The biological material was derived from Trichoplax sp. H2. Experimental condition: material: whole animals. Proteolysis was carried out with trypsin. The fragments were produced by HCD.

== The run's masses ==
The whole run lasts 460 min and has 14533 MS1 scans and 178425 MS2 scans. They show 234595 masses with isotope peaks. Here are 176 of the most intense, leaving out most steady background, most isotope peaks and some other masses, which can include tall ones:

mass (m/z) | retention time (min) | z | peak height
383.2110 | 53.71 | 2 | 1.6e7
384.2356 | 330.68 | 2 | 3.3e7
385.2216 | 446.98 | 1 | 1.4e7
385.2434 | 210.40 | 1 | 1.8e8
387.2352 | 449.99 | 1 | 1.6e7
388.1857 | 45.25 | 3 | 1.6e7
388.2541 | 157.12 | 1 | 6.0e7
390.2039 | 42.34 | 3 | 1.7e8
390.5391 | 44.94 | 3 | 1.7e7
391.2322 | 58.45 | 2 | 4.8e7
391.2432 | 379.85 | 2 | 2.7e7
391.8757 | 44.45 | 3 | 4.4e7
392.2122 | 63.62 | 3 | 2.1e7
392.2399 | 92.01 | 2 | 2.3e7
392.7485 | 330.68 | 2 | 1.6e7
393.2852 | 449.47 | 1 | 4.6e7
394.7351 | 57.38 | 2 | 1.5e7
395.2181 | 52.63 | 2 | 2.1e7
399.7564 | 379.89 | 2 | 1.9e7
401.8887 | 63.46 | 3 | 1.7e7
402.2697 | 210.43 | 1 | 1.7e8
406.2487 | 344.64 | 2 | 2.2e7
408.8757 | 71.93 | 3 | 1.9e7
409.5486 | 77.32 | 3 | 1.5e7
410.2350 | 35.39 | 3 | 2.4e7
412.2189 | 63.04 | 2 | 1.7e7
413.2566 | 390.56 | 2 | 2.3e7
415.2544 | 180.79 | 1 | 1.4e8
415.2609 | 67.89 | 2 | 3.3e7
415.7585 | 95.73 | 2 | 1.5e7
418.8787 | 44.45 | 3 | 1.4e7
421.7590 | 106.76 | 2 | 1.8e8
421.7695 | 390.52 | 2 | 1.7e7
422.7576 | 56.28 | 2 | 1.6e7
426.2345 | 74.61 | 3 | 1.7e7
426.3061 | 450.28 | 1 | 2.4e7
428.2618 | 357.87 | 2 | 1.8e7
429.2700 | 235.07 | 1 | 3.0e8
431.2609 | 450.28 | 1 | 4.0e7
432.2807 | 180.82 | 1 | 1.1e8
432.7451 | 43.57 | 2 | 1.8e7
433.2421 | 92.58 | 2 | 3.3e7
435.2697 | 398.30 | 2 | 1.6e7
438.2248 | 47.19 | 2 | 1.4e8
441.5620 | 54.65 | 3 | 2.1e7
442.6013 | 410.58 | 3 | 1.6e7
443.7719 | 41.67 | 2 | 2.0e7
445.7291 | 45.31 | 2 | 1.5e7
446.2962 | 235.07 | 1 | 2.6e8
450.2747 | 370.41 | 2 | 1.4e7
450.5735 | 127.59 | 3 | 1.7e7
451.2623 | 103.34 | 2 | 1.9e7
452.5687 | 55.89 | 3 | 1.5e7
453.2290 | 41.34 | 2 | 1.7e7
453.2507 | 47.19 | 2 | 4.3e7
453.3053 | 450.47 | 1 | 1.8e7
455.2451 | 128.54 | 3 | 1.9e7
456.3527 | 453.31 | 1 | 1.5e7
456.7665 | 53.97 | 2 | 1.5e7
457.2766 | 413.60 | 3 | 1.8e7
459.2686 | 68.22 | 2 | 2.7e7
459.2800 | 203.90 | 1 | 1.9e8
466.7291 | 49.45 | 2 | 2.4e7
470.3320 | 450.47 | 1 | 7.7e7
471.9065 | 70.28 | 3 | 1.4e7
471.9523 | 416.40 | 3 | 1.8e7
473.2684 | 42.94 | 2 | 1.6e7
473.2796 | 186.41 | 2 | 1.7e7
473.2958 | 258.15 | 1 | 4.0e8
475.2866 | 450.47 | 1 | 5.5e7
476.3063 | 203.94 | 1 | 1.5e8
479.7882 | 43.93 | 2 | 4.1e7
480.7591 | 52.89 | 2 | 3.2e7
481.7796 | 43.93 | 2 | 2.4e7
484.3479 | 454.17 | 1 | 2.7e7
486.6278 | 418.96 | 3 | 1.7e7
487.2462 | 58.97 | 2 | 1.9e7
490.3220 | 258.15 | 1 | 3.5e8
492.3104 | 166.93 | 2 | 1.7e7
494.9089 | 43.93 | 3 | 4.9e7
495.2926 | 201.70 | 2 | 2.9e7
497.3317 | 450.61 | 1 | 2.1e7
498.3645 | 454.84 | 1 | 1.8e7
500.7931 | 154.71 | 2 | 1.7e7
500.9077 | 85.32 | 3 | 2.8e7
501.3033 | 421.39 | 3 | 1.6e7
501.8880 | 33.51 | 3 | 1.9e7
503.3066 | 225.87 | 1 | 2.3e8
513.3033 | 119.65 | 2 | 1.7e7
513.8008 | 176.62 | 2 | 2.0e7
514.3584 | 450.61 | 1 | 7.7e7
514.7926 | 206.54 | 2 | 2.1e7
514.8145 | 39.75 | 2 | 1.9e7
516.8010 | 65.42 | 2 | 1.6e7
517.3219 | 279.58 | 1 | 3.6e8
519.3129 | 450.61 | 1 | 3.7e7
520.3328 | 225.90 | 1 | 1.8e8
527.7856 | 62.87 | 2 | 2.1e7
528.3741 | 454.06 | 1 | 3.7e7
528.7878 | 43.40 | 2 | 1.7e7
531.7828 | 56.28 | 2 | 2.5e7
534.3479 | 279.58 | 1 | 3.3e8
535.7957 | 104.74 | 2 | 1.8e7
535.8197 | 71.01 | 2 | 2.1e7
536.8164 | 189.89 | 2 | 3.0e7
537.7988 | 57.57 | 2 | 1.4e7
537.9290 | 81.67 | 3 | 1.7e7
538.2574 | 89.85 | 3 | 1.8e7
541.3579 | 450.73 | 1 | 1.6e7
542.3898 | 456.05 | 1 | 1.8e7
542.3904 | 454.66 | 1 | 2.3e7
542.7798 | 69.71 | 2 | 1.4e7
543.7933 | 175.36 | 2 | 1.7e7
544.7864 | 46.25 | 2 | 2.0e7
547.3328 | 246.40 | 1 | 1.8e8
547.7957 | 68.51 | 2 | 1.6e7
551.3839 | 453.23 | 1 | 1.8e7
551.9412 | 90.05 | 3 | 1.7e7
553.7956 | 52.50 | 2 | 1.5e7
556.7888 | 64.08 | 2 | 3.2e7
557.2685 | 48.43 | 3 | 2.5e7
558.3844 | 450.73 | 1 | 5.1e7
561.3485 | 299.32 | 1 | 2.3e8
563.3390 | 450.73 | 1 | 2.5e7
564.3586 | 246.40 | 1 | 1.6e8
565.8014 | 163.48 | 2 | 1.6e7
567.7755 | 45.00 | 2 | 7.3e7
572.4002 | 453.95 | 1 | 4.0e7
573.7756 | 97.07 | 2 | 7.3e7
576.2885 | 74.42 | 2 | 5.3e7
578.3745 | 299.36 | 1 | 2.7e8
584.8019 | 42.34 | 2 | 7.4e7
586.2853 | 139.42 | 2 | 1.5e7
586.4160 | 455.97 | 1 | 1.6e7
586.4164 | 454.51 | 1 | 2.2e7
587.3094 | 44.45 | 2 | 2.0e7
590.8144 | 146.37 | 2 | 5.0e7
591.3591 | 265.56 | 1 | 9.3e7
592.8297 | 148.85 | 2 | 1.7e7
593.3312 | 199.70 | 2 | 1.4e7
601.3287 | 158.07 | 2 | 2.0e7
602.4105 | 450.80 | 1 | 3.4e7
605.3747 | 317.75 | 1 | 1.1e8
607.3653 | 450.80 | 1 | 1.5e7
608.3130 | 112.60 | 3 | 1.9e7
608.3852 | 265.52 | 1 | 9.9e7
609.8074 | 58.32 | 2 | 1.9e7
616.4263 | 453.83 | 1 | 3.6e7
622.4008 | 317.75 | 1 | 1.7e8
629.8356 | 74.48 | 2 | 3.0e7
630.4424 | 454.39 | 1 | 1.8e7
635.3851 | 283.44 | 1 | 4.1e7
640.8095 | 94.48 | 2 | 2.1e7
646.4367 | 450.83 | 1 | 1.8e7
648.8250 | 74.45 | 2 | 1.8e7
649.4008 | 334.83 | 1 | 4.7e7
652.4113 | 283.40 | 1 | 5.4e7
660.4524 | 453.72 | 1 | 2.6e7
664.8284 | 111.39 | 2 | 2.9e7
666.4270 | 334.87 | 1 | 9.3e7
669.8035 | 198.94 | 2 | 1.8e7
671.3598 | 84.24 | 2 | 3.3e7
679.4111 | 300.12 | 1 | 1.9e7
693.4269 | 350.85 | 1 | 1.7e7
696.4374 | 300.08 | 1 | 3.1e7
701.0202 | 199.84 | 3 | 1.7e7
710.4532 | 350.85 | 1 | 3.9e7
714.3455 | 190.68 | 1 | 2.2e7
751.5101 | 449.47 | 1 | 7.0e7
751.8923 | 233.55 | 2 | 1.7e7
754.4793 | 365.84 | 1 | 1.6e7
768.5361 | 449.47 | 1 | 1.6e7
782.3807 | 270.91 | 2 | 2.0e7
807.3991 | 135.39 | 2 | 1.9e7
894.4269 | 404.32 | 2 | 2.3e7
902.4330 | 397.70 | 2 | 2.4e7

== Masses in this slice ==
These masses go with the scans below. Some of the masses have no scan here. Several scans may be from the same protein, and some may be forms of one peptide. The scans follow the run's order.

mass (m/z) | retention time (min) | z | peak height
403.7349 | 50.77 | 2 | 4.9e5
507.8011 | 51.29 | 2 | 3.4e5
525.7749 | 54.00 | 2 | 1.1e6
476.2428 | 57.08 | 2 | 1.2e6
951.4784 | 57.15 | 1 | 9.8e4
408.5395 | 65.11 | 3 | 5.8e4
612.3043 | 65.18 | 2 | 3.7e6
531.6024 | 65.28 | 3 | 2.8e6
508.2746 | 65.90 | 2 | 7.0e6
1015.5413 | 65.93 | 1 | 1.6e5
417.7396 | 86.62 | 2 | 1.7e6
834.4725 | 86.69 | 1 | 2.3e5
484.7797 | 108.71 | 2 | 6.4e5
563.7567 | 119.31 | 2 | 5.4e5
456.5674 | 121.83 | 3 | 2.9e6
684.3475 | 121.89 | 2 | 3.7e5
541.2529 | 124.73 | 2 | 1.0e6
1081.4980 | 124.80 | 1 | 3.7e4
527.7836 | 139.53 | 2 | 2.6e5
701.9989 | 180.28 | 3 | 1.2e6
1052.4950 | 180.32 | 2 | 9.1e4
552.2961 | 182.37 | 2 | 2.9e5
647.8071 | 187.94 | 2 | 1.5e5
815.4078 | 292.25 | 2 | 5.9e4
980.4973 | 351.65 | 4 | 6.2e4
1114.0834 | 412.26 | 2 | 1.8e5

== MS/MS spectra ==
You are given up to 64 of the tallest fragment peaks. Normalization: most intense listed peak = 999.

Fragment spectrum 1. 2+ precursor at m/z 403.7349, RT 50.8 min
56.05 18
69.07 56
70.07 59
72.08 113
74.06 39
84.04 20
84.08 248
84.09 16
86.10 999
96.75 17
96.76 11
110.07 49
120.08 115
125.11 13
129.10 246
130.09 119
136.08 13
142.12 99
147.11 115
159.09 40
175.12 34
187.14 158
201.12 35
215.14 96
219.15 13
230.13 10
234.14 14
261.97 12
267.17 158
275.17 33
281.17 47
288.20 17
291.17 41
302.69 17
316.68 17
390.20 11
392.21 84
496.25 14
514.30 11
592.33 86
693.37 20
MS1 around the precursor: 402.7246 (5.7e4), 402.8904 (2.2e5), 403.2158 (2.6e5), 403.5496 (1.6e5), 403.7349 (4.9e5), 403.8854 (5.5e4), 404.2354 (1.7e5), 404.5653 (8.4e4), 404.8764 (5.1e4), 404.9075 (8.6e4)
Sequences that fit:
1. ITSLTGSK | 99%
From: Prohibitin (TRIADDRAFT_26843, B3RZC0, Trichoplax adhaerens)
Matched peaks: 147.11: y1, 234.14: y2, 291.17: y3, 392.21: y4, 592.33: y6, 693.37: y7, 215.14: b2, 129.10: y1-H2O, 130.09: y1-NH3, 187.14: a2, 201.12: SL internal, 74.06: immonium T, 84.08: immonium K-NH3, 86.10: immonium L/I

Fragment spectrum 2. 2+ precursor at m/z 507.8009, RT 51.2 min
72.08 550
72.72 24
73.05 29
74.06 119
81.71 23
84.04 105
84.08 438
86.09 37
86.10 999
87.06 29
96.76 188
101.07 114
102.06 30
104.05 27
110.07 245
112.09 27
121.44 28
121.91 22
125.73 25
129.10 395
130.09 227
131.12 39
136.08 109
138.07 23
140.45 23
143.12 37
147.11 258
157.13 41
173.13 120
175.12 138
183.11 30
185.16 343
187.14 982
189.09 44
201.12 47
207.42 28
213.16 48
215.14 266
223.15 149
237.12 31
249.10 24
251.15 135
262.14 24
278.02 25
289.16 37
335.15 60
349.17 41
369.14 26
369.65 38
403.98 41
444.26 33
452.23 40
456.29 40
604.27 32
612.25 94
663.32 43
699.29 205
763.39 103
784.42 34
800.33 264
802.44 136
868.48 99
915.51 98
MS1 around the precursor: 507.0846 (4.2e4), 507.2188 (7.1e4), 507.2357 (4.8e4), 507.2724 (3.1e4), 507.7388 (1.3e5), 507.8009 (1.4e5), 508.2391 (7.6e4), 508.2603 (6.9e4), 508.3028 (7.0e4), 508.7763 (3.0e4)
Sequences that fit:
1. VLSRPLSDK | 98%
From: Prohibitin (TRIADDRAFT_26843, B3RZC0, Trichoplax adhaerens)
Matched peaks: 147.11: y1, 262.14: y2, 349.17: y3, 802.44: y7, 915.51: y8, 213.16: b2, 456.29: b4, 868.48: b8, 129.10: y1-H2O, 130.09: y1-NH3, 784.42: y7-H2O, 185.16: a2, 72.08: immonium V, 84.08: immonium K-NH3, 86.10: immonium L/I, 112.09: immonium R-NH3
Probably mixed in: TLTSC(+57.02)YNR, 2+, precursor 507.74. Ions: 175.12: y1, 215.14: b2, 289.16: y2, 452.23: y3, 612.25: y4, 699.29: y5, 800.33: y6

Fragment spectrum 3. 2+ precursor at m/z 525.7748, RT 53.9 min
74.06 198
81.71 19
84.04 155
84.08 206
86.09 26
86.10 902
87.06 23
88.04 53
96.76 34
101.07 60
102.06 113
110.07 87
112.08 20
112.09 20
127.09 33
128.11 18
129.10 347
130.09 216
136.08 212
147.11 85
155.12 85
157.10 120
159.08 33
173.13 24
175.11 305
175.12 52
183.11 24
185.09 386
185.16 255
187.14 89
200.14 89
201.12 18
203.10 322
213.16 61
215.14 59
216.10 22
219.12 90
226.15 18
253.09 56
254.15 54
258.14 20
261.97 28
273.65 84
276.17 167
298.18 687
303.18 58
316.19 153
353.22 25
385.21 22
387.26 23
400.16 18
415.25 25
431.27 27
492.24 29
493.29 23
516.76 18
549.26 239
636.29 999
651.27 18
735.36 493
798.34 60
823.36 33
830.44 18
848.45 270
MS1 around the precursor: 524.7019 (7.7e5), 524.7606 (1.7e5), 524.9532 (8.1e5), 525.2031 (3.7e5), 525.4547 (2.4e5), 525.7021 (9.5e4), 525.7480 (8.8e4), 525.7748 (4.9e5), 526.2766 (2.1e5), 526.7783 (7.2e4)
Sequences that fit:
1. TTLVSGSETR | 99%
From: SAP domain-containing protein (TRIADDRAFT_55789, B3RVV3, Trichoplax adhaerens)
Matched peaks: 175.12: y1, 276.17: y2, 492.24: y4, 549.26: y5, 636.29: y6, 735.36: y7, 848.45: y8, 203.10: b2, 316.19: b3, 415.25: b4, 830.44: y8-H2O, 185.09: b2-H2O, 298.18: b3-H2O, 74.06: a1, 175.11: a2, 387.26: a4, 516.76: prec-H2O 2+, 185.16: LV-CO internal, 187.14: TL-CO internal, 213.16: LV internal, 215.14: TL internal, 84.04: immonium E-H2O, 86.10: immonium L/I, 102.06: immonium E, 112.09: immonium R-NH3

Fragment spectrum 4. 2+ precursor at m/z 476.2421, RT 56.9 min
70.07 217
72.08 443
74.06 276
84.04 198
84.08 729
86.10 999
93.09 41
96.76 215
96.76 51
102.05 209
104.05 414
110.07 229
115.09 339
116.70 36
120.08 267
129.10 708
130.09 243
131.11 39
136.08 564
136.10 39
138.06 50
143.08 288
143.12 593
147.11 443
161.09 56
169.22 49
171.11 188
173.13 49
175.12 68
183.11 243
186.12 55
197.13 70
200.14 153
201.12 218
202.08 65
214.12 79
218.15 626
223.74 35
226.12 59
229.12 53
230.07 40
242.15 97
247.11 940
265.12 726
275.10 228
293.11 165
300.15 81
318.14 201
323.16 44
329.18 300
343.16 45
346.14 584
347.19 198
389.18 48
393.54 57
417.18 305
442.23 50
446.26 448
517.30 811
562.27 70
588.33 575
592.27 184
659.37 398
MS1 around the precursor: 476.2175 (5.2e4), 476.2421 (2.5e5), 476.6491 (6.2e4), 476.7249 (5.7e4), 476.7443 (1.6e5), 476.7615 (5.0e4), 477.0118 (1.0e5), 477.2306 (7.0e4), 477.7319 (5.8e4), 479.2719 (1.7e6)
Sequences that fit:
1. EYAAAVEAK | 99%
From: Prohibitin (TRIADDRAFT_26843, B3RZC0, Trichoplax adhaerens)
Matched peaks: 147.11: y1, 218.15: y2, 347.19: y3, 446.26: y4, 517.30: y5, 588.33: y6, 659.37: y7, 293.11: b2, 129.10: y1-H2O, 130.09: y1-NH3, 200.14: y2-H2O, 201.12: y2-NH3, 329.18: y3-H2O, 275.10: b2-H2O, 346.14: b3-H2O, 417.18: b4-H2O, 102.05: a1, 265.12: a2, 115.09: AA-CO internal, 143.08: AA internal, 143.12: AV-CO internal, 171.11: AV internal, 214.12: AAA internal, 229.12: VE internal, 242.15: AAV internal, 300.15: AVE internal, 72.08: immonium V, 84.04: immonium E-H2O, 84.08: immonium K-NH3, 136.08: immonium Y

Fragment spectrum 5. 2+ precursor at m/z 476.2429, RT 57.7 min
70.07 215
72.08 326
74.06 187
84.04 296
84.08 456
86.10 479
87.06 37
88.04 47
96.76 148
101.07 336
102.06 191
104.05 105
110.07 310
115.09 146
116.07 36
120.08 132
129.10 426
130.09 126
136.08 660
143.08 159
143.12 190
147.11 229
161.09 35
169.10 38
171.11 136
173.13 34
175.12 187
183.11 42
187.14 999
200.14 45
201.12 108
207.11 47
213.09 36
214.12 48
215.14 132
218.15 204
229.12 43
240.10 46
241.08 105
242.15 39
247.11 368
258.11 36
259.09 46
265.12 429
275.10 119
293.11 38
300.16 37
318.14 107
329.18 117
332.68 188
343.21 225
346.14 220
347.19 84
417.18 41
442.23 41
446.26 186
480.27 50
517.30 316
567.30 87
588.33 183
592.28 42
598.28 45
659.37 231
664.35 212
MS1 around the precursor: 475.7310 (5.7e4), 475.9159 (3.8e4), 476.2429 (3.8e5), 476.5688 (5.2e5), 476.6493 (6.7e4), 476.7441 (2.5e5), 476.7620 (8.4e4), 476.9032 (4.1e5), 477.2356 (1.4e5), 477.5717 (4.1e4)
The same precursor as scan 4. Recurring here: that scan's b2, y1, y2, y3, y4, y5, y6 and y7.
Sequences that fit:
1. EYAAAVEAK | 99%
From: Prohibitin (TRIADDRAFT_26843, B3RZC0, Trichoplax adhaerens)
Matched peaks: 147.11: y1, 218.15: y2, 347.19: y3, 446.26: y4, 517.30: y5, 588.33: y6, 659.37: y7, 293.11: b2, 129.10: y1-H2O, 130.09: y1-NH3, 200.14: y2-H2O, 201.12: y2-NH3, 329.18: y3-H2O, 275.10: b2-H2O, 346.14: b3-H2O, 417.18: b4-H2O, 102.06: a1, 265.12: a2, 214.12: AAA internal, 242.15: AAV internal, 300.16: AVE internal, 72.08: immonium V, 84.04: immonium E-H2O, 84.08: immonium K-NH3, 136.08: immonium Y
Probably mixed in: TLQEEYPSHPAR, 3+, precursor 476.57. Ions: 175.12: y1, 215.14: b2, 343.21: y3, 480.27: y4, 567.30: y5, 664.35: y6

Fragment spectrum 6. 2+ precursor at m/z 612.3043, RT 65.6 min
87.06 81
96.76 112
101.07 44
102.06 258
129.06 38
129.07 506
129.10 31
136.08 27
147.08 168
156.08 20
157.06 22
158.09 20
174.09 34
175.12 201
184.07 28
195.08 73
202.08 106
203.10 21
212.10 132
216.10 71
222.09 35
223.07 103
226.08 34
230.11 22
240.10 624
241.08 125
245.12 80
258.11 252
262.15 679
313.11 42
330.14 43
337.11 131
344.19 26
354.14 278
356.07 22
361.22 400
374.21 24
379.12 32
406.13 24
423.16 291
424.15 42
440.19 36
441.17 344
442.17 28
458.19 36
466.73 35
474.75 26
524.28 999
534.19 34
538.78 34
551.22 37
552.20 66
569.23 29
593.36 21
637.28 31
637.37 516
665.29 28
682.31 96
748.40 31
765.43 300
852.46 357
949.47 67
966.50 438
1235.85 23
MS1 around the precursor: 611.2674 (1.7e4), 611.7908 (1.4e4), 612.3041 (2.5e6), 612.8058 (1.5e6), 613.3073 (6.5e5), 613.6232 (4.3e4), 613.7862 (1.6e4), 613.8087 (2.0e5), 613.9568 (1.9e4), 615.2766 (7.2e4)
Sequences that fit:
1. EQNSQIYVSR | 99%
From: Protein lin-7 homolog B (TRIADDRAFT_61629, B3SBI5, Trichoplax adhaerens)
Matched peaks: 175.12: y1, 262.15: y2, 361.22: y3, 524.28: y4, 637.37: y5, 765.43: y6, 852.46: y7, 966.50: y8, 258.11: b2, 158.09: y1-NH3, 245.12: y2-NH3, 344.19: y3-NH3, 748.40: y6-NH3, 374.21: y6-H2O 2+, 949.47: y8-NH3, 474.75: y8-H2O 2+, 538.78: y9-H2O 2+, 240.10: b2-H2O, 241.08: b2-NH3, 354.14: b3-H2O, 441.17: b4-H2O, 569.23: b5-H2O, 682.31: b6-H2O, 102.06: a1, 230.11: a2, 174.09: NS-CO internal, 184.07: NS-H2O internal, 202.08: NS internal, 216.10: SQ internal, 330.14: QNS internal, 87.06: immonium N, 101.07: immonium Q, 136.08: immonium Y

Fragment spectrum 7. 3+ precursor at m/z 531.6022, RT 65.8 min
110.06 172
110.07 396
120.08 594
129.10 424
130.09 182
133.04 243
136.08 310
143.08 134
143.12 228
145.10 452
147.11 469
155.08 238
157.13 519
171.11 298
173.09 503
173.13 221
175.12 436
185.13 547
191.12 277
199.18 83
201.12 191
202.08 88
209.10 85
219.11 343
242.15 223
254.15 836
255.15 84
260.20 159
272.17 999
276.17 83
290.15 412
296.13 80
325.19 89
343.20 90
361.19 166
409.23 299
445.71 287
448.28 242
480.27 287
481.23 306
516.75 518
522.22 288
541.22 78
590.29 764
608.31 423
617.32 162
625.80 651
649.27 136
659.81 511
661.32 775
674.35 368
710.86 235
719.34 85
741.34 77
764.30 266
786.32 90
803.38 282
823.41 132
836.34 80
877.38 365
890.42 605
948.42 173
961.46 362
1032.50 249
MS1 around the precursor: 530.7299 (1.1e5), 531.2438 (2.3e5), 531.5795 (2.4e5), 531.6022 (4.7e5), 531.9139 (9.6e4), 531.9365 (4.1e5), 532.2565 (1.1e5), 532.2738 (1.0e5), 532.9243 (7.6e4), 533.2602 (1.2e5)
Sequences that fit:
1. ATVAAFAASEGHAHPR | 99%
From: Protein lin-7 homolog B (TRIADDRAFT_61629, B3SBI5, Trichoplax adhaerens)
Matched peaks: 175.12: y1, 272.17: y2, 409.23: y3, 480.27: y4, 617.32: y5, 674.35: y6, 803.38: y7, 890.42: y8, 445.71: y8 2+, 961.46: y9, 481.23: y9 2+, 1032.50: y10, 516.75: y10 2+, 590.29: y11 2+, 625.80: y12 2+, 710.86: y14 2+, 173.09: b2, 343.20: b4, 661.32: b14 2+, 255.15: y2-NH3, 155.08: b2-H2O, 254.15: b3-H2O, 325.19: b4-H2O, 145.10: a2, 143.08: AA internal, 143.12: VA-CO internal, 171.11: VA internal, 173.13: TV-CO internal, 191.12: AF-CO internal, 201.12: TV internal, 209.10: HA internal, 219.11: AF internal, 242.15: VAA internal, 290.15: AAF internal, 361.19: AAFA internal, 110.07: immonium H, 120.08: immonium F

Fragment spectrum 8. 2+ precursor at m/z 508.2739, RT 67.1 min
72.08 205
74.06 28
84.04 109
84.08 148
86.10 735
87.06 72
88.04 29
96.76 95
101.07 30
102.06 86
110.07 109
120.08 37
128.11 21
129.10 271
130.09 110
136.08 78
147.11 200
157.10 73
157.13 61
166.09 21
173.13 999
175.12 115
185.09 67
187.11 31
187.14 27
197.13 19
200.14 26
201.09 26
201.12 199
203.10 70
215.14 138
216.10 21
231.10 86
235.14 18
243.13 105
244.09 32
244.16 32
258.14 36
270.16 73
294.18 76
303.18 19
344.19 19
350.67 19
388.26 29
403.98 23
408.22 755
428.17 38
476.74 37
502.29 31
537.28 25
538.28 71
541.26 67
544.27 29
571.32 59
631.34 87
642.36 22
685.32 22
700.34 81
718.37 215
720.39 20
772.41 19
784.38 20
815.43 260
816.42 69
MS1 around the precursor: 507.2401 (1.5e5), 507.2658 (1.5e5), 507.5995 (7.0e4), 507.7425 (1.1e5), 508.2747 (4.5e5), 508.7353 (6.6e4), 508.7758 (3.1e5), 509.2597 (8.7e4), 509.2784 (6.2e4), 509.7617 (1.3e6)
Sequences that fit:
1. SIPSENLQK | 99%
From: Protein lin-7 homolog B (TRIADDRAFT_61629, B3SBI5, Trichoplax adhaerens)
Matched peaks: 147.11: y1, 388.26: y3, 502.29: y4, 631.34: y5, 718.37: y6, 815.43: y7, 408.22: y7 2+, 201.12: b2, 129.10: y1-H2O, 130.09: y1-NH3, 258.14: y2-NH3, 173.13: a2, 157.10: PS-CO internal, 185.09: PS internal, 216.10: EN-CO internal, 244.09: EN internal, 428.17: PSEN internal, 541.26: PSENL internal, 84.04: immonium E-H2O, 84.08: immonium K-NH3, 86.10: immonium L/I, 87.06: immonium N, 101.07: immonium Q, 102.06: immonium E

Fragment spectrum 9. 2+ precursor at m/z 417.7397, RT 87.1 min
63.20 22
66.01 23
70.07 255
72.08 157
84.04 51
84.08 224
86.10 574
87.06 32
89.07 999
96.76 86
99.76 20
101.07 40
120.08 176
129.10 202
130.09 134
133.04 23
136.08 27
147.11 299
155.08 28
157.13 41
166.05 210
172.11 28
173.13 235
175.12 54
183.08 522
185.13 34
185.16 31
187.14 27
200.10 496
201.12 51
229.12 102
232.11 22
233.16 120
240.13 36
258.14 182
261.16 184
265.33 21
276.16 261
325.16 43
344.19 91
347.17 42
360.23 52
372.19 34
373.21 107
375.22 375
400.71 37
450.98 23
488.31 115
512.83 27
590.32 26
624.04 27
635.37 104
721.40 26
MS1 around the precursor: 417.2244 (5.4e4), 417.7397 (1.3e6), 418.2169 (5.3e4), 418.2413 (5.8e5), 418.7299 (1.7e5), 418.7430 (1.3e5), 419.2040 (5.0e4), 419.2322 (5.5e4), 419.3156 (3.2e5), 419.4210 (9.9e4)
Sequences that fit:
1. AQFIVEK | 98%
From: Prohibitin (TRIADDRAFT_26843, B3RZC0, Trichoplax adhaerens)
Matched peaks: 147.11: y1, 276.16: y2, 375.22: y3, 488.31: y4, 635.37: y5, 200.10: b2, 347.17: b3, 129.10: y1-H2O, 130.09: y1-NH3, 258.14: y2-H2O, 373.21: y6-H2O 2+, 183.08: b2-NH3, 172.11: a2, 201.12: VE-CO internal, 229.12: VE internal, 233.16: FI-CO internal, 261.16: FI internal, 360.23: FIV internal, 72.08: immonium V, 84.04: immonium E-H2O, 84.08: immonium K-NH3, 86.10: immonium L/I, 101.07: immonium Q, 120.08: immonium F

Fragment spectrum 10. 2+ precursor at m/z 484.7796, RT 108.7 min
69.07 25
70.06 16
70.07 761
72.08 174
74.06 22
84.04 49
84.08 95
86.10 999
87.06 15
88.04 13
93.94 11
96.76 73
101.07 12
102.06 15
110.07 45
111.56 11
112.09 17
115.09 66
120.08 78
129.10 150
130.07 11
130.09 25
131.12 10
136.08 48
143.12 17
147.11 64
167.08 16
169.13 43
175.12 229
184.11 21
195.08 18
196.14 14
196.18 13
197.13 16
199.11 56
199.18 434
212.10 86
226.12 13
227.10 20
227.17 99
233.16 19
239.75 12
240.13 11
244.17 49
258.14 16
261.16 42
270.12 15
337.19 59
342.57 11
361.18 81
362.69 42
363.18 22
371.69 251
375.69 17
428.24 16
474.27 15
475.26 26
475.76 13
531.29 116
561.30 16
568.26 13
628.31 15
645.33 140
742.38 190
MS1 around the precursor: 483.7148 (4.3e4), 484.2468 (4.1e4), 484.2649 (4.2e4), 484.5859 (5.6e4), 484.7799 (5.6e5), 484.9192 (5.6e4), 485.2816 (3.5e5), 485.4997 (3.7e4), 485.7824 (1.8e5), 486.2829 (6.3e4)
Sequences that fit:
1. IIPNGIADR | 99%
From: Protein lin-7 homolog B (TRIADDRAFT_61629, B3SBI5, Trichoplax adhaerens)
Matched peaks: 175.12: y1, 361.18: y3, 474.27: y4, 531.29: y5, 645.33: y6, 742.38: y7, 371.69: y7 2+, 428.24: y8 2+, 227.17: b2, 628.31: y6-NH3, 362.69: y7-H2O 2+, 363.18: y7-NH3 2+, 199.18: a2, 184.11: PN-CO internal, 212.10: PN internal, 70.07: immonium P, 86.10: immonium L/I, 87.06: immonium N, 88.04: immonium D, 112.09: immonium R-NH3

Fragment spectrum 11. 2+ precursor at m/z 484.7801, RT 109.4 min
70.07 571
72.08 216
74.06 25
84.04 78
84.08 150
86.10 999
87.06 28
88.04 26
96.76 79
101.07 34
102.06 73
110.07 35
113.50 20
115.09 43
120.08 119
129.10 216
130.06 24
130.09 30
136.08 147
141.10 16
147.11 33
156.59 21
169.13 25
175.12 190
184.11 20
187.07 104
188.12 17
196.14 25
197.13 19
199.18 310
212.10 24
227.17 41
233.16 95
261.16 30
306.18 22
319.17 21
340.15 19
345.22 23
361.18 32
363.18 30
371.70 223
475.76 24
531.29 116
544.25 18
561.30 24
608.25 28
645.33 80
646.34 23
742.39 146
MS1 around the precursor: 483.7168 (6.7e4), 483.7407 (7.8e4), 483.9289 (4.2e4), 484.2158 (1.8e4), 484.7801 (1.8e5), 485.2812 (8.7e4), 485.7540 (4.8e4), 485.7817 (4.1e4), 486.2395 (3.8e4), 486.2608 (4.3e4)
Same precursor as scan 10. Recurring here: that scan's b2, y1, y3, y5, y6, y7 and y7 2+.
Sequences that fit:
1. IIPNGIADR | 98%
From: Protein lin-7 homolog B (TRIADDRAFT_61629, B3SBI5, Trichoplax adhaerens)
Matched peaks: 175.12: y1, 361.18: y3, 531.29: y5, 645.33: y6, 742.39: y7, 371.70: y7 2+, 227.17: b2, 363.18: y7-NH3 2+, 199.18: a2, 184.11: PN-CO internal, 187.07: AD internal, 212.10: PN internal, 70.07: immonium P, 86.10: immonium L/I, 87.06: immonium N, 88.04: immonium D

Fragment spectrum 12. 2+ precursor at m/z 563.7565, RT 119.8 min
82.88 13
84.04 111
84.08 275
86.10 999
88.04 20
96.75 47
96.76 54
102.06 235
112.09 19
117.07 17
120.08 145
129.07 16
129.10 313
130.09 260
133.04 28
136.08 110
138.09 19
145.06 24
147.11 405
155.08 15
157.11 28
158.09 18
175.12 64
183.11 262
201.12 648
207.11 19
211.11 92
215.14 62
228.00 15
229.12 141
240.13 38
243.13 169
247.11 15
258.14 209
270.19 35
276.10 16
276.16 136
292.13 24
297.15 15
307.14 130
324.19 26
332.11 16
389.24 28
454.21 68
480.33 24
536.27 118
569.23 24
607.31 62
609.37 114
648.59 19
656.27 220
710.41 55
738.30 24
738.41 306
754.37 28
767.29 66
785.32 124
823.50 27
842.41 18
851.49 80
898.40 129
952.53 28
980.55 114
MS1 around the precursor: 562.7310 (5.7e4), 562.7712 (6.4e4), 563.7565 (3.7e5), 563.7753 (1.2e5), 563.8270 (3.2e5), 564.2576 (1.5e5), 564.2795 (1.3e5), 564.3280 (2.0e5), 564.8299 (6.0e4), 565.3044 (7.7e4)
Sequences that fit:
1. EVLESDFC(+57.02)K | 99%
From: Protein lin-7 homolog B (TRIADDRAFT_61629, B3SBI5, Trichoplax adhaerens)
Matched peaks: 147.11: y1, 307.14: y2, 454.21: y3, 569.23: y4, 656.27: y5, 898.40: y7, 229.12: b2, 129.10: y1-H2O, 130.09: y1-NH3, 211.11: b2-H2O, 324.19: b3-H2O, 102.06: a1, 201.12: a2, 215.14: LE-CO internal, 243.13: LE internal, 332.11: ESD internal, 84.04: immonium E-H2O, 84.08: immonium K-NH3, 86.10: immonium L/I, 88.04: immonium D, 120.08: immonium F, 133.04: immonium C(cam)
Probably mixed in: RLPLEEIEK, 2+, precursor 563.83. Ions: 270.19: b2, 276.16: y2, 389.24: y3, 480.33: b4, 609.37: b5, 738.41: b6

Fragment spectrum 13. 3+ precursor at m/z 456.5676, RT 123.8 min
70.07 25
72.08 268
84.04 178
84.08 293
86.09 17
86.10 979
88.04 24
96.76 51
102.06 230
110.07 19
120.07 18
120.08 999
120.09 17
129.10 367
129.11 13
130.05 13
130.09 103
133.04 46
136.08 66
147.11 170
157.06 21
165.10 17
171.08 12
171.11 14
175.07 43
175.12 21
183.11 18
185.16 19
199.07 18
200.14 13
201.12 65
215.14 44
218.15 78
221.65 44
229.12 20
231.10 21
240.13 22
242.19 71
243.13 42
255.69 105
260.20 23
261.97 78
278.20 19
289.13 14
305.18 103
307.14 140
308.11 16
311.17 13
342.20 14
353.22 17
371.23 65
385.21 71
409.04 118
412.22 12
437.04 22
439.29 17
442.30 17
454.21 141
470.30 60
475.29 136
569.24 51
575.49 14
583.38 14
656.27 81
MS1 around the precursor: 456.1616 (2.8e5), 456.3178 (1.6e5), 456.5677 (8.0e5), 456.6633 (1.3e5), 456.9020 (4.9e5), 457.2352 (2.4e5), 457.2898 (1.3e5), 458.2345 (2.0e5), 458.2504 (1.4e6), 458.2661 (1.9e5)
Relative to scan 12, this peptide measures about 241.18 Da heavier. Recurring here: that scan's y1, y2, y3, y4 and y5. Shifted by that mass: that scan's b2 to 470.30 (b4 here).
Sequences that fit:
1. LKEVLESDFC(+57.02)K | 99%
From: Protein lin-7 homolog B (TRIADDRAFT_61629, B3SBI5, Trichoplax adhaerens)
Matched peaks: 147.11: y1, 307.14: y2, 454.21: y3, 569.24: y4, 656.27: y5, 242.19: b2, 371.23: b3, 470.30: b4, 583.38: b5, 129.10: y1-H2O, 130.09: y1-NH3, 289.13: y2-H2O, 353.22: b3-H2O, 442.30: a4, 201.12: EV-CO internal, 215.14: LE-CO internal, 229.12: EV internal, 243.13: LE internal, 308.11: FC(+57.02) internal, 342.20: EVL internal, 72.08: immonium V, 84.04: immonium E-H2O, 84.08: immonium K-NH3, 86.10: immonium L/I, 88.04: immonium D, 102.06: immonium E, 120.08: immonium F, 133.04: immonium C(cam)

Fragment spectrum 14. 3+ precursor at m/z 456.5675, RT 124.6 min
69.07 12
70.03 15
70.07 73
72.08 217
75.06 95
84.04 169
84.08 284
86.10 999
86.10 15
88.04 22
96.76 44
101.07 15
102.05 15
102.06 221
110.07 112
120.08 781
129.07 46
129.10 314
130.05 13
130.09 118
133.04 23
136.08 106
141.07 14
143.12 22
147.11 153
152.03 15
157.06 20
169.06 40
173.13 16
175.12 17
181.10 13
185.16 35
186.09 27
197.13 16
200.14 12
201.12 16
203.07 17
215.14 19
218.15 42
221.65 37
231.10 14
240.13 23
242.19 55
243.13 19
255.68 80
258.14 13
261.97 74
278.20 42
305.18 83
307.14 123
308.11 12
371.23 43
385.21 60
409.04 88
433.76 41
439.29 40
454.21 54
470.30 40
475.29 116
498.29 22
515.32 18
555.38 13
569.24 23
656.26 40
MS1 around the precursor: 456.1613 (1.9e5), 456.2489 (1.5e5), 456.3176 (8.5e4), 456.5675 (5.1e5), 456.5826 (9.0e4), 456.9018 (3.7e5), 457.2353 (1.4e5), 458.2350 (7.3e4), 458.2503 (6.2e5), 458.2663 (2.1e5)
Same precursor as scan 13. Recurring here: that scan's b2, b3, b4, y1, y2, y3, y4 and y5.
Sequences that fit:
1. LKEVLESDFC(+57.02)K | 99%
From: Protein lin-7 homolog B (TRIADDRAFT_61629, B3SBI5, Trichoplax adhaerens)
Matched peaks: 147.11: y1, 307.14: y2, 454.21: y3, 569.24: y4, 656.26: y5, 242.19: b2, 371.23: b3, 470.30: b4, 129.10: y1-H2O, 130.09: y1-NH3, 203.07: SD internal, 215.14: LE-CO internal, 240.13: KE-H2O internal, 243.13: LE internal, 258.14: KE internal, 308.11: FC(+57.02) internal, 72.08: immonium V, 84.04: immonium E-H2O, 84.08: immonium K-NH3, 86.10: immonium L/I, 88.04: immonium D, 102.06: immonium E, 120.08: immonium F, 133.04: immonium C(cam)

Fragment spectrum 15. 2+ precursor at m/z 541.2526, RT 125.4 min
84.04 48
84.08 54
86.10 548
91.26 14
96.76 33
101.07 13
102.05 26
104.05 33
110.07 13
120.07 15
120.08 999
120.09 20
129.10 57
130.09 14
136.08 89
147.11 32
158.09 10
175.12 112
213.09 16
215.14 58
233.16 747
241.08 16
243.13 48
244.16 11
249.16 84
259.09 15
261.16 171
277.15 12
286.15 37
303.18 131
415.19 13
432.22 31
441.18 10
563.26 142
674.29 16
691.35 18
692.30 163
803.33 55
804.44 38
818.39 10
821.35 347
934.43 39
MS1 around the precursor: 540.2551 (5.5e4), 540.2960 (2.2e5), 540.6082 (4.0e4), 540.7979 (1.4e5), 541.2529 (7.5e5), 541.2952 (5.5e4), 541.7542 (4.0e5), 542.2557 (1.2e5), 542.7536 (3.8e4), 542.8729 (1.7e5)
Sequences that fit:
1. FLEEMEQR | 99%
From: Protein lin-7 homolog B (TRIADDRAFT_61629, B3SBI5, Trichoplax adhaerens)
Matched peaks: 175.12: y1, 303.18: y2, 432.22: y3, 563.26: y4, 692.30: y5, 821.35: y6, 934.43: y7, 261.16: b2, 158.09: y1-NH3, 286.15: y2-NH3, 415.19: y3-NH3, 674.29: y5-H2O, 803.33: y6-H2O, 233.16: a2, 215.14: LE-CO internal, 241.08: EE-H2O internal, 243.13: LE internal, 259.09: EE internal, 84.04: immonium E-H2O, 86.10: immonium L/I, 101.07: immonium Q, 102.05: immonium E, 104.05: immonium M, 120.08: immonium F

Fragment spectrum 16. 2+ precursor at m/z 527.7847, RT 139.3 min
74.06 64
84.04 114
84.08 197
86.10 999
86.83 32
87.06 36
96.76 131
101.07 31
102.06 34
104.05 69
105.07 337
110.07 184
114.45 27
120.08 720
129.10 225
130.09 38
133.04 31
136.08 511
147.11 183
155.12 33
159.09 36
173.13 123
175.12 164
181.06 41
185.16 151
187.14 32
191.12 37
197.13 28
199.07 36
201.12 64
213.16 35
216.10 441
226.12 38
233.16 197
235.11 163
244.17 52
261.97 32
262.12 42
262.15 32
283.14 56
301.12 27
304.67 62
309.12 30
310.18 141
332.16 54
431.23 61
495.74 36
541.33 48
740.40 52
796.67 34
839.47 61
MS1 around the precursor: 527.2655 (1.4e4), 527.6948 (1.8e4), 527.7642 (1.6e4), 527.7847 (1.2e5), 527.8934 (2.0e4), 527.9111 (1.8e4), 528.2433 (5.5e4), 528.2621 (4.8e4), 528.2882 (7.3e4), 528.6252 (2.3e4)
Sequences that fit:
1. SQVSMLVYK | 95%
From: Prohibitin (TRIADDRAFT_26843, B3RZC0, Trichoplax adhaerens)
Matched peaks: 147.11: y1, 310.18: y2, 740.40: y6, 839.47: y7, 216.10: b2, 129.10: y1-H2O, 130.09: y1-NH3, 199.07: b2-NH3, 332.16: SML internal, 431.23: VSML internal, 84.04: immonium Q-NH3, 84.08: immonium K-NH3, 86.10: immonium L/I, 101.07: immonium Q, 104.05: immonium M, 136.08: immonium Y

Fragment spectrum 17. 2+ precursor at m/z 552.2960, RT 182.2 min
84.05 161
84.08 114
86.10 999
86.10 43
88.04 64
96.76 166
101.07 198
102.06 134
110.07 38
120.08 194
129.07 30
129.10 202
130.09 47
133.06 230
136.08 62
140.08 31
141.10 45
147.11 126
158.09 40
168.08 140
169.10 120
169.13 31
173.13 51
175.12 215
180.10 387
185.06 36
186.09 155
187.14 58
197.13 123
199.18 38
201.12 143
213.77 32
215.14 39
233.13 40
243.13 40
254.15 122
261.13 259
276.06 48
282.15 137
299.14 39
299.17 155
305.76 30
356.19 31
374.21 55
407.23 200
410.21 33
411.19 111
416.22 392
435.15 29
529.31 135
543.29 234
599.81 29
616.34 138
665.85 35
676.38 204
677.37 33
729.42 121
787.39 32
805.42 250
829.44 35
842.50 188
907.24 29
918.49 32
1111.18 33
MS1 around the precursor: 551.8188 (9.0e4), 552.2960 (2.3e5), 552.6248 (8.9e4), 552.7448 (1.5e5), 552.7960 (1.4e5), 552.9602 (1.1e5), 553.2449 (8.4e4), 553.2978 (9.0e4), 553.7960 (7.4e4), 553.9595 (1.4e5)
Sequences that fit:
1. QGIEFLPGSR | 99%
From: SAP domain-containing protein (TRIADDRAFT_55789, B3RVV3, Trichoplax adhaerens)
Matched peaks: 175.12: y1, 416.22: y4, 529.31: y5, 676.38: y6, 805.42: y7, 918.49: y8, 186.09: b2, 299.17: b3, 168.08: b2-H2O, 282.15: b3-NH3, 410.21: b4-H2O, 411.19: b4-NH3, 101.07: a1, 158.09: a2, 543.29: prec-H2O 2+, 215.14: IE-CO internal, 243.13: IE internal, 84.05: immonium E-H2O, 86.10: immonium L/I, 102.06: immonium E, 120.08: immonium F

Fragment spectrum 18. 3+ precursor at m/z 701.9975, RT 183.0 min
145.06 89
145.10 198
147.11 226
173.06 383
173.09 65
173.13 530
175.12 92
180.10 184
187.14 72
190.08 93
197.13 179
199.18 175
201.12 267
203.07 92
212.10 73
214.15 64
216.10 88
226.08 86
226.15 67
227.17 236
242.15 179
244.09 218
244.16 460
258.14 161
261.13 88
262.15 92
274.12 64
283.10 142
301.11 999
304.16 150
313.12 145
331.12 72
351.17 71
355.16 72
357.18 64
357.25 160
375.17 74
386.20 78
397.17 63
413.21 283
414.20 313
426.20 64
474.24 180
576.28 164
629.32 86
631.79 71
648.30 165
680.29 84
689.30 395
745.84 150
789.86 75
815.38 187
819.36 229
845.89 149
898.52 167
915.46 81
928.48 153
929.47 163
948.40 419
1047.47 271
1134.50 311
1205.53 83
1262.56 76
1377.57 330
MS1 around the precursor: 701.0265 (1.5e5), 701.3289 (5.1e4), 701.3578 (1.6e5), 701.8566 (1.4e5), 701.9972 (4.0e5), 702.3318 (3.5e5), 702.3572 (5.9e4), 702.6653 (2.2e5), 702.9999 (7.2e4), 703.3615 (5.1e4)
Sequences that fit:
1. GDQILSIN(+0.98)GASVENEYHEK | 99%
From: Protein lin-7 homolog B (TRIADDRAFT_61629, B3SBI5, Trichoplax adhaerens)
Matched peaks: 147.11: y1, 413.21: y3, 576.28: y4, 819.36: y6, 948.40: y7, 1047.47: y8, 1134.50: y9, 1205.53: y10, 1262.56: y11, 631.79: y11 2+, 1377.57: y12, 689.30: y12 2+, 745.84: y13 2+, 845.89: y15 2+, 173.06: b2, 301.11: b3, 414.20: b4, 258.14: y2-H2O, 680.29: y12-H2O 2+, 283.10: b3-H2O, 397.17: b4-NH3, 145.06: a2, 386.20: a4, 173.13: LS-CO internal, 199.18: IL-CO internal, 201.12: LS internal, 214.15: QI-CO internal, 216.10: GAS internal, 227.17: IL internal, 242.15: QI internal, 244.09: DQ internal, 331.12: N(+0.98)GAS internal, 357.18: DQI internal

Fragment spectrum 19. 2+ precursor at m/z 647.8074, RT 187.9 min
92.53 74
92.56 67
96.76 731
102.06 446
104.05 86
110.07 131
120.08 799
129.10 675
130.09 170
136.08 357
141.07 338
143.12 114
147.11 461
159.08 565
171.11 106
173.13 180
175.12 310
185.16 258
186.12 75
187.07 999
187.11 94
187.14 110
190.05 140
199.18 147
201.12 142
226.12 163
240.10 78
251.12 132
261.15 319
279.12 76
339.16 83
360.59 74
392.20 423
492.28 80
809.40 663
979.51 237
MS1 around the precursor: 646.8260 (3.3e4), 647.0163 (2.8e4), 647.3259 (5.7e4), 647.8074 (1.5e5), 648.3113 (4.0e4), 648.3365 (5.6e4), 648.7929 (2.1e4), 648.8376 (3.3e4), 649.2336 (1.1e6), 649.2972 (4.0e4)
Sequences that fit:
1. GEEGLGFNVMGGK | 99%
From: Protein lin-7 homolog B (TRIADDRAFT_61629, B3SBI5, Trichoplax adhaerens)
Matched peaks: 147.11: y1, 261.15: y3, 392.20: y4, 809.40: y8, 979.51: y10, 187.07: b2, 129.10: y1-H2O, 130.09: y1-NH3, 186.12: y2-H2O, 187.11: y2-NH3, 159.08: a2, 143.12: GL-CO internal, 171.11: GL internal, 102.06: immonium E, 104.05: immonium M, 120.08: immonium F

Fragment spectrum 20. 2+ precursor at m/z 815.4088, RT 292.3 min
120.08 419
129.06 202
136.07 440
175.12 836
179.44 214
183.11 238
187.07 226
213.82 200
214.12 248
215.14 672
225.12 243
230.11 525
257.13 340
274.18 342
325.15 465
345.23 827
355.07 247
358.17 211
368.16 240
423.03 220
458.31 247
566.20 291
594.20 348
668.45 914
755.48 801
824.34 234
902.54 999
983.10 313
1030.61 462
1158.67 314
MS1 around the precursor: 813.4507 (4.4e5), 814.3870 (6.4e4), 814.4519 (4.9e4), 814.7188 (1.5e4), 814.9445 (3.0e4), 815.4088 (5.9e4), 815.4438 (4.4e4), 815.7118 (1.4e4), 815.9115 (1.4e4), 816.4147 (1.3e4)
Sequences that fit: no reliable match

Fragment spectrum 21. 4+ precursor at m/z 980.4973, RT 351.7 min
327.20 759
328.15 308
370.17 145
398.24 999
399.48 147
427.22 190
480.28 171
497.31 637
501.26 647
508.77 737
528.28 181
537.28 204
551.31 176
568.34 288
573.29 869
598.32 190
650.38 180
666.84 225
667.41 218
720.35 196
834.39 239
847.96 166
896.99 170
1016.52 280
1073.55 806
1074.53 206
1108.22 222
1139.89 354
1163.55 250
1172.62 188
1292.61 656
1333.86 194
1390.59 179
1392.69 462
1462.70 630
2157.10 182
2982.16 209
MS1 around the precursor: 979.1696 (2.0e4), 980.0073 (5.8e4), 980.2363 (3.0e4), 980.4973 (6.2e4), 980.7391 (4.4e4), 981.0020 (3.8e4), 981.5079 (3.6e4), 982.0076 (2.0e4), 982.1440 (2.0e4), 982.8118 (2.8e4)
Sequences that fit: unidentified

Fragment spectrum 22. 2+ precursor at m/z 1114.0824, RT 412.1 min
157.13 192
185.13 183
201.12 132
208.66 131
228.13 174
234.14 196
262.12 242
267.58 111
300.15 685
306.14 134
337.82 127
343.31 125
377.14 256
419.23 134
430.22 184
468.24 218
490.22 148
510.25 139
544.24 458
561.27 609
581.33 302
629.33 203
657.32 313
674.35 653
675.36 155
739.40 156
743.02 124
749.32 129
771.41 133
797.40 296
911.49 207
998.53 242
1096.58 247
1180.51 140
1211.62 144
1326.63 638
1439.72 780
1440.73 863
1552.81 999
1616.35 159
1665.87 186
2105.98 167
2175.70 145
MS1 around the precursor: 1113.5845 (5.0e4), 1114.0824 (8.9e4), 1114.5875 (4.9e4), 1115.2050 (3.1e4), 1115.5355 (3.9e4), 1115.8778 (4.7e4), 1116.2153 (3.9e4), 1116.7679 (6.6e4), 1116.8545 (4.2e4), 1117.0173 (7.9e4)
Sequences that fit:
1. ALDFNIILDDVSITDLSFSK picked at isotope +1 | 99%
From: Prohibitin (TRIADDRAFT_26843, B3RZC0, Trichoplax adhaerens)
Matched peaks: 234.14: y2, 468.24: y4, 581.33: y5, 797.40: y7, 1096.58: y10, 1211.62: y11, 1326.63: y12, 1439.72: y13, 1552.81: y14, 1665.87: y15, 185.13: b2, 300.15: b3, 561.27: b5, 674.35: b6, 544.24: b5-NH3, 657.32: b6-NH3, 157.13: a2, 201.12: SI internal, 228.13: NI internal, 262.12: FN internal, 377.14: DFN internal, 1440.73: y13 isotope

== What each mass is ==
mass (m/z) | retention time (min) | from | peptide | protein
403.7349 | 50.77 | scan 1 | ITSLTGSK | Prohibitin (B3RZC0)
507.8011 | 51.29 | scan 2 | VLSRPLSDK | Prohibitin (B3RZC0)
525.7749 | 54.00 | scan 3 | TTLVSGSETR | SAP domain-containing protein (B3RVV3)
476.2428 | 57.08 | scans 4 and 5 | EYAAAVEAK | Prohibitin (B3RZC0)
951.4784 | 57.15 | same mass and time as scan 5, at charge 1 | EYAAAVEAK | Prohibitin (B3RZC0)
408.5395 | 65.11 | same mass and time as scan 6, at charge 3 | EQNSQIYVSR | Protein lin-7 homolog B (B3SBI5)
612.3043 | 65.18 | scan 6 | EQNSQIYVSR | Protein lin-7 homolog B (B3SBI5)
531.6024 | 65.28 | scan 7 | ATVAAFAASEGHAHPR | Protein lin-7 homolog B (B3SBI5)
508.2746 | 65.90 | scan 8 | SIPSENLQK | Protein lin-7 homolog B (B3SBI5)
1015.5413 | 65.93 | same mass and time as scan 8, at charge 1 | SIPSENLQK | Protein lin-7 homolog B (B3SBI5)
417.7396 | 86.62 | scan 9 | AQFIVEK | Prohibitin (B3RZC0)
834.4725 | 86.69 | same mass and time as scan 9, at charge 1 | AQFIVEK | Prohibitin (B3RZC0)
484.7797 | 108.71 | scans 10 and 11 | IIPNGIADR | Protein lin-7 homolog B (B3SBI5)
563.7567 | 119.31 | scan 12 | EVLESDFC(+57.02)K | Protein lin-7 homolog B (B3SBI5)
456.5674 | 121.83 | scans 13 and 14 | LKEVLESDFC(+57.02)K | Protein lin-7 homolog B (B3SBI5)
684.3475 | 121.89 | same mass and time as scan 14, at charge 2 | LKEVLESDFC(+57.02)K | Protein lin-7 homolog B (B3SBI5)
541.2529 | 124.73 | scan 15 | FLEEMEQR | Protein lin-7 homolog B (B3SBI5)
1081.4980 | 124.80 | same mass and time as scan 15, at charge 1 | FLEEMEQR | Protein lin-7 homolog B (B3SBI5)
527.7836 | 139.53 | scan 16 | SQVSMLVYK | Prohibitin (B3RZC0)
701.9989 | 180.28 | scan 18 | GDQILSIN(+0.98)GASVENEYHEK | Protein lin-7 homolog B (B3SBI5)
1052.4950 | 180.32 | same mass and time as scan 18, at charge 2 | GDQILSIN(+0.98)GASVENEYHEK | Protein lin-7 homolog B (B3SBI5)
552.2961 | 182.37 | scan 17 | QGIEFLPGSR | SAP domain-containing protein (B3RVV3)
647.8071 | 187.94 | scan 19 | GEEGLGFNVMGGK | Protein lin-7 homolog B (B3SBI5)
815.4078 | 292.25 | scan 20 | no label | -
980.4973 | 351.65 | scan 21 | no label | -
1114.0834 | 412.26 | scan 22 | ALDFNIILDDVSITDLSFSK picked at isotope +1 | Prohibitin (B3RZC0)

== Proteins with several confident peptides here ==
- Scans 1, 2, 4, 5, 9, 16 and 22: 6 peptides of Prohibitin (TRIADDRAFT_26843, B3RZC0, Trichoplax adhaerens). These scans cover residues 89-96, 107-115, 157-165, 171-199 and 209-215 of its 296 residues.
- Scans 3 and 17: 2 peptides of SAP domain-containing protein (TRIADDRAFT_55789, B3RVV3, Trichoplax adhaerens). These scans cover residues 446-465 of its 512 residues.
- Scans 6, 7, 8, 10, 11, 12, 13, 14, 15, 18 and 19: 9 peptides of Protein lin-7 homolog B (TRIADDRAFT_61629, B3SBI5, Trichoplax adhaerens). These scans cover residues 21-40, 70-85, 92-123, 130-148 and 170-177 of its 186 residues.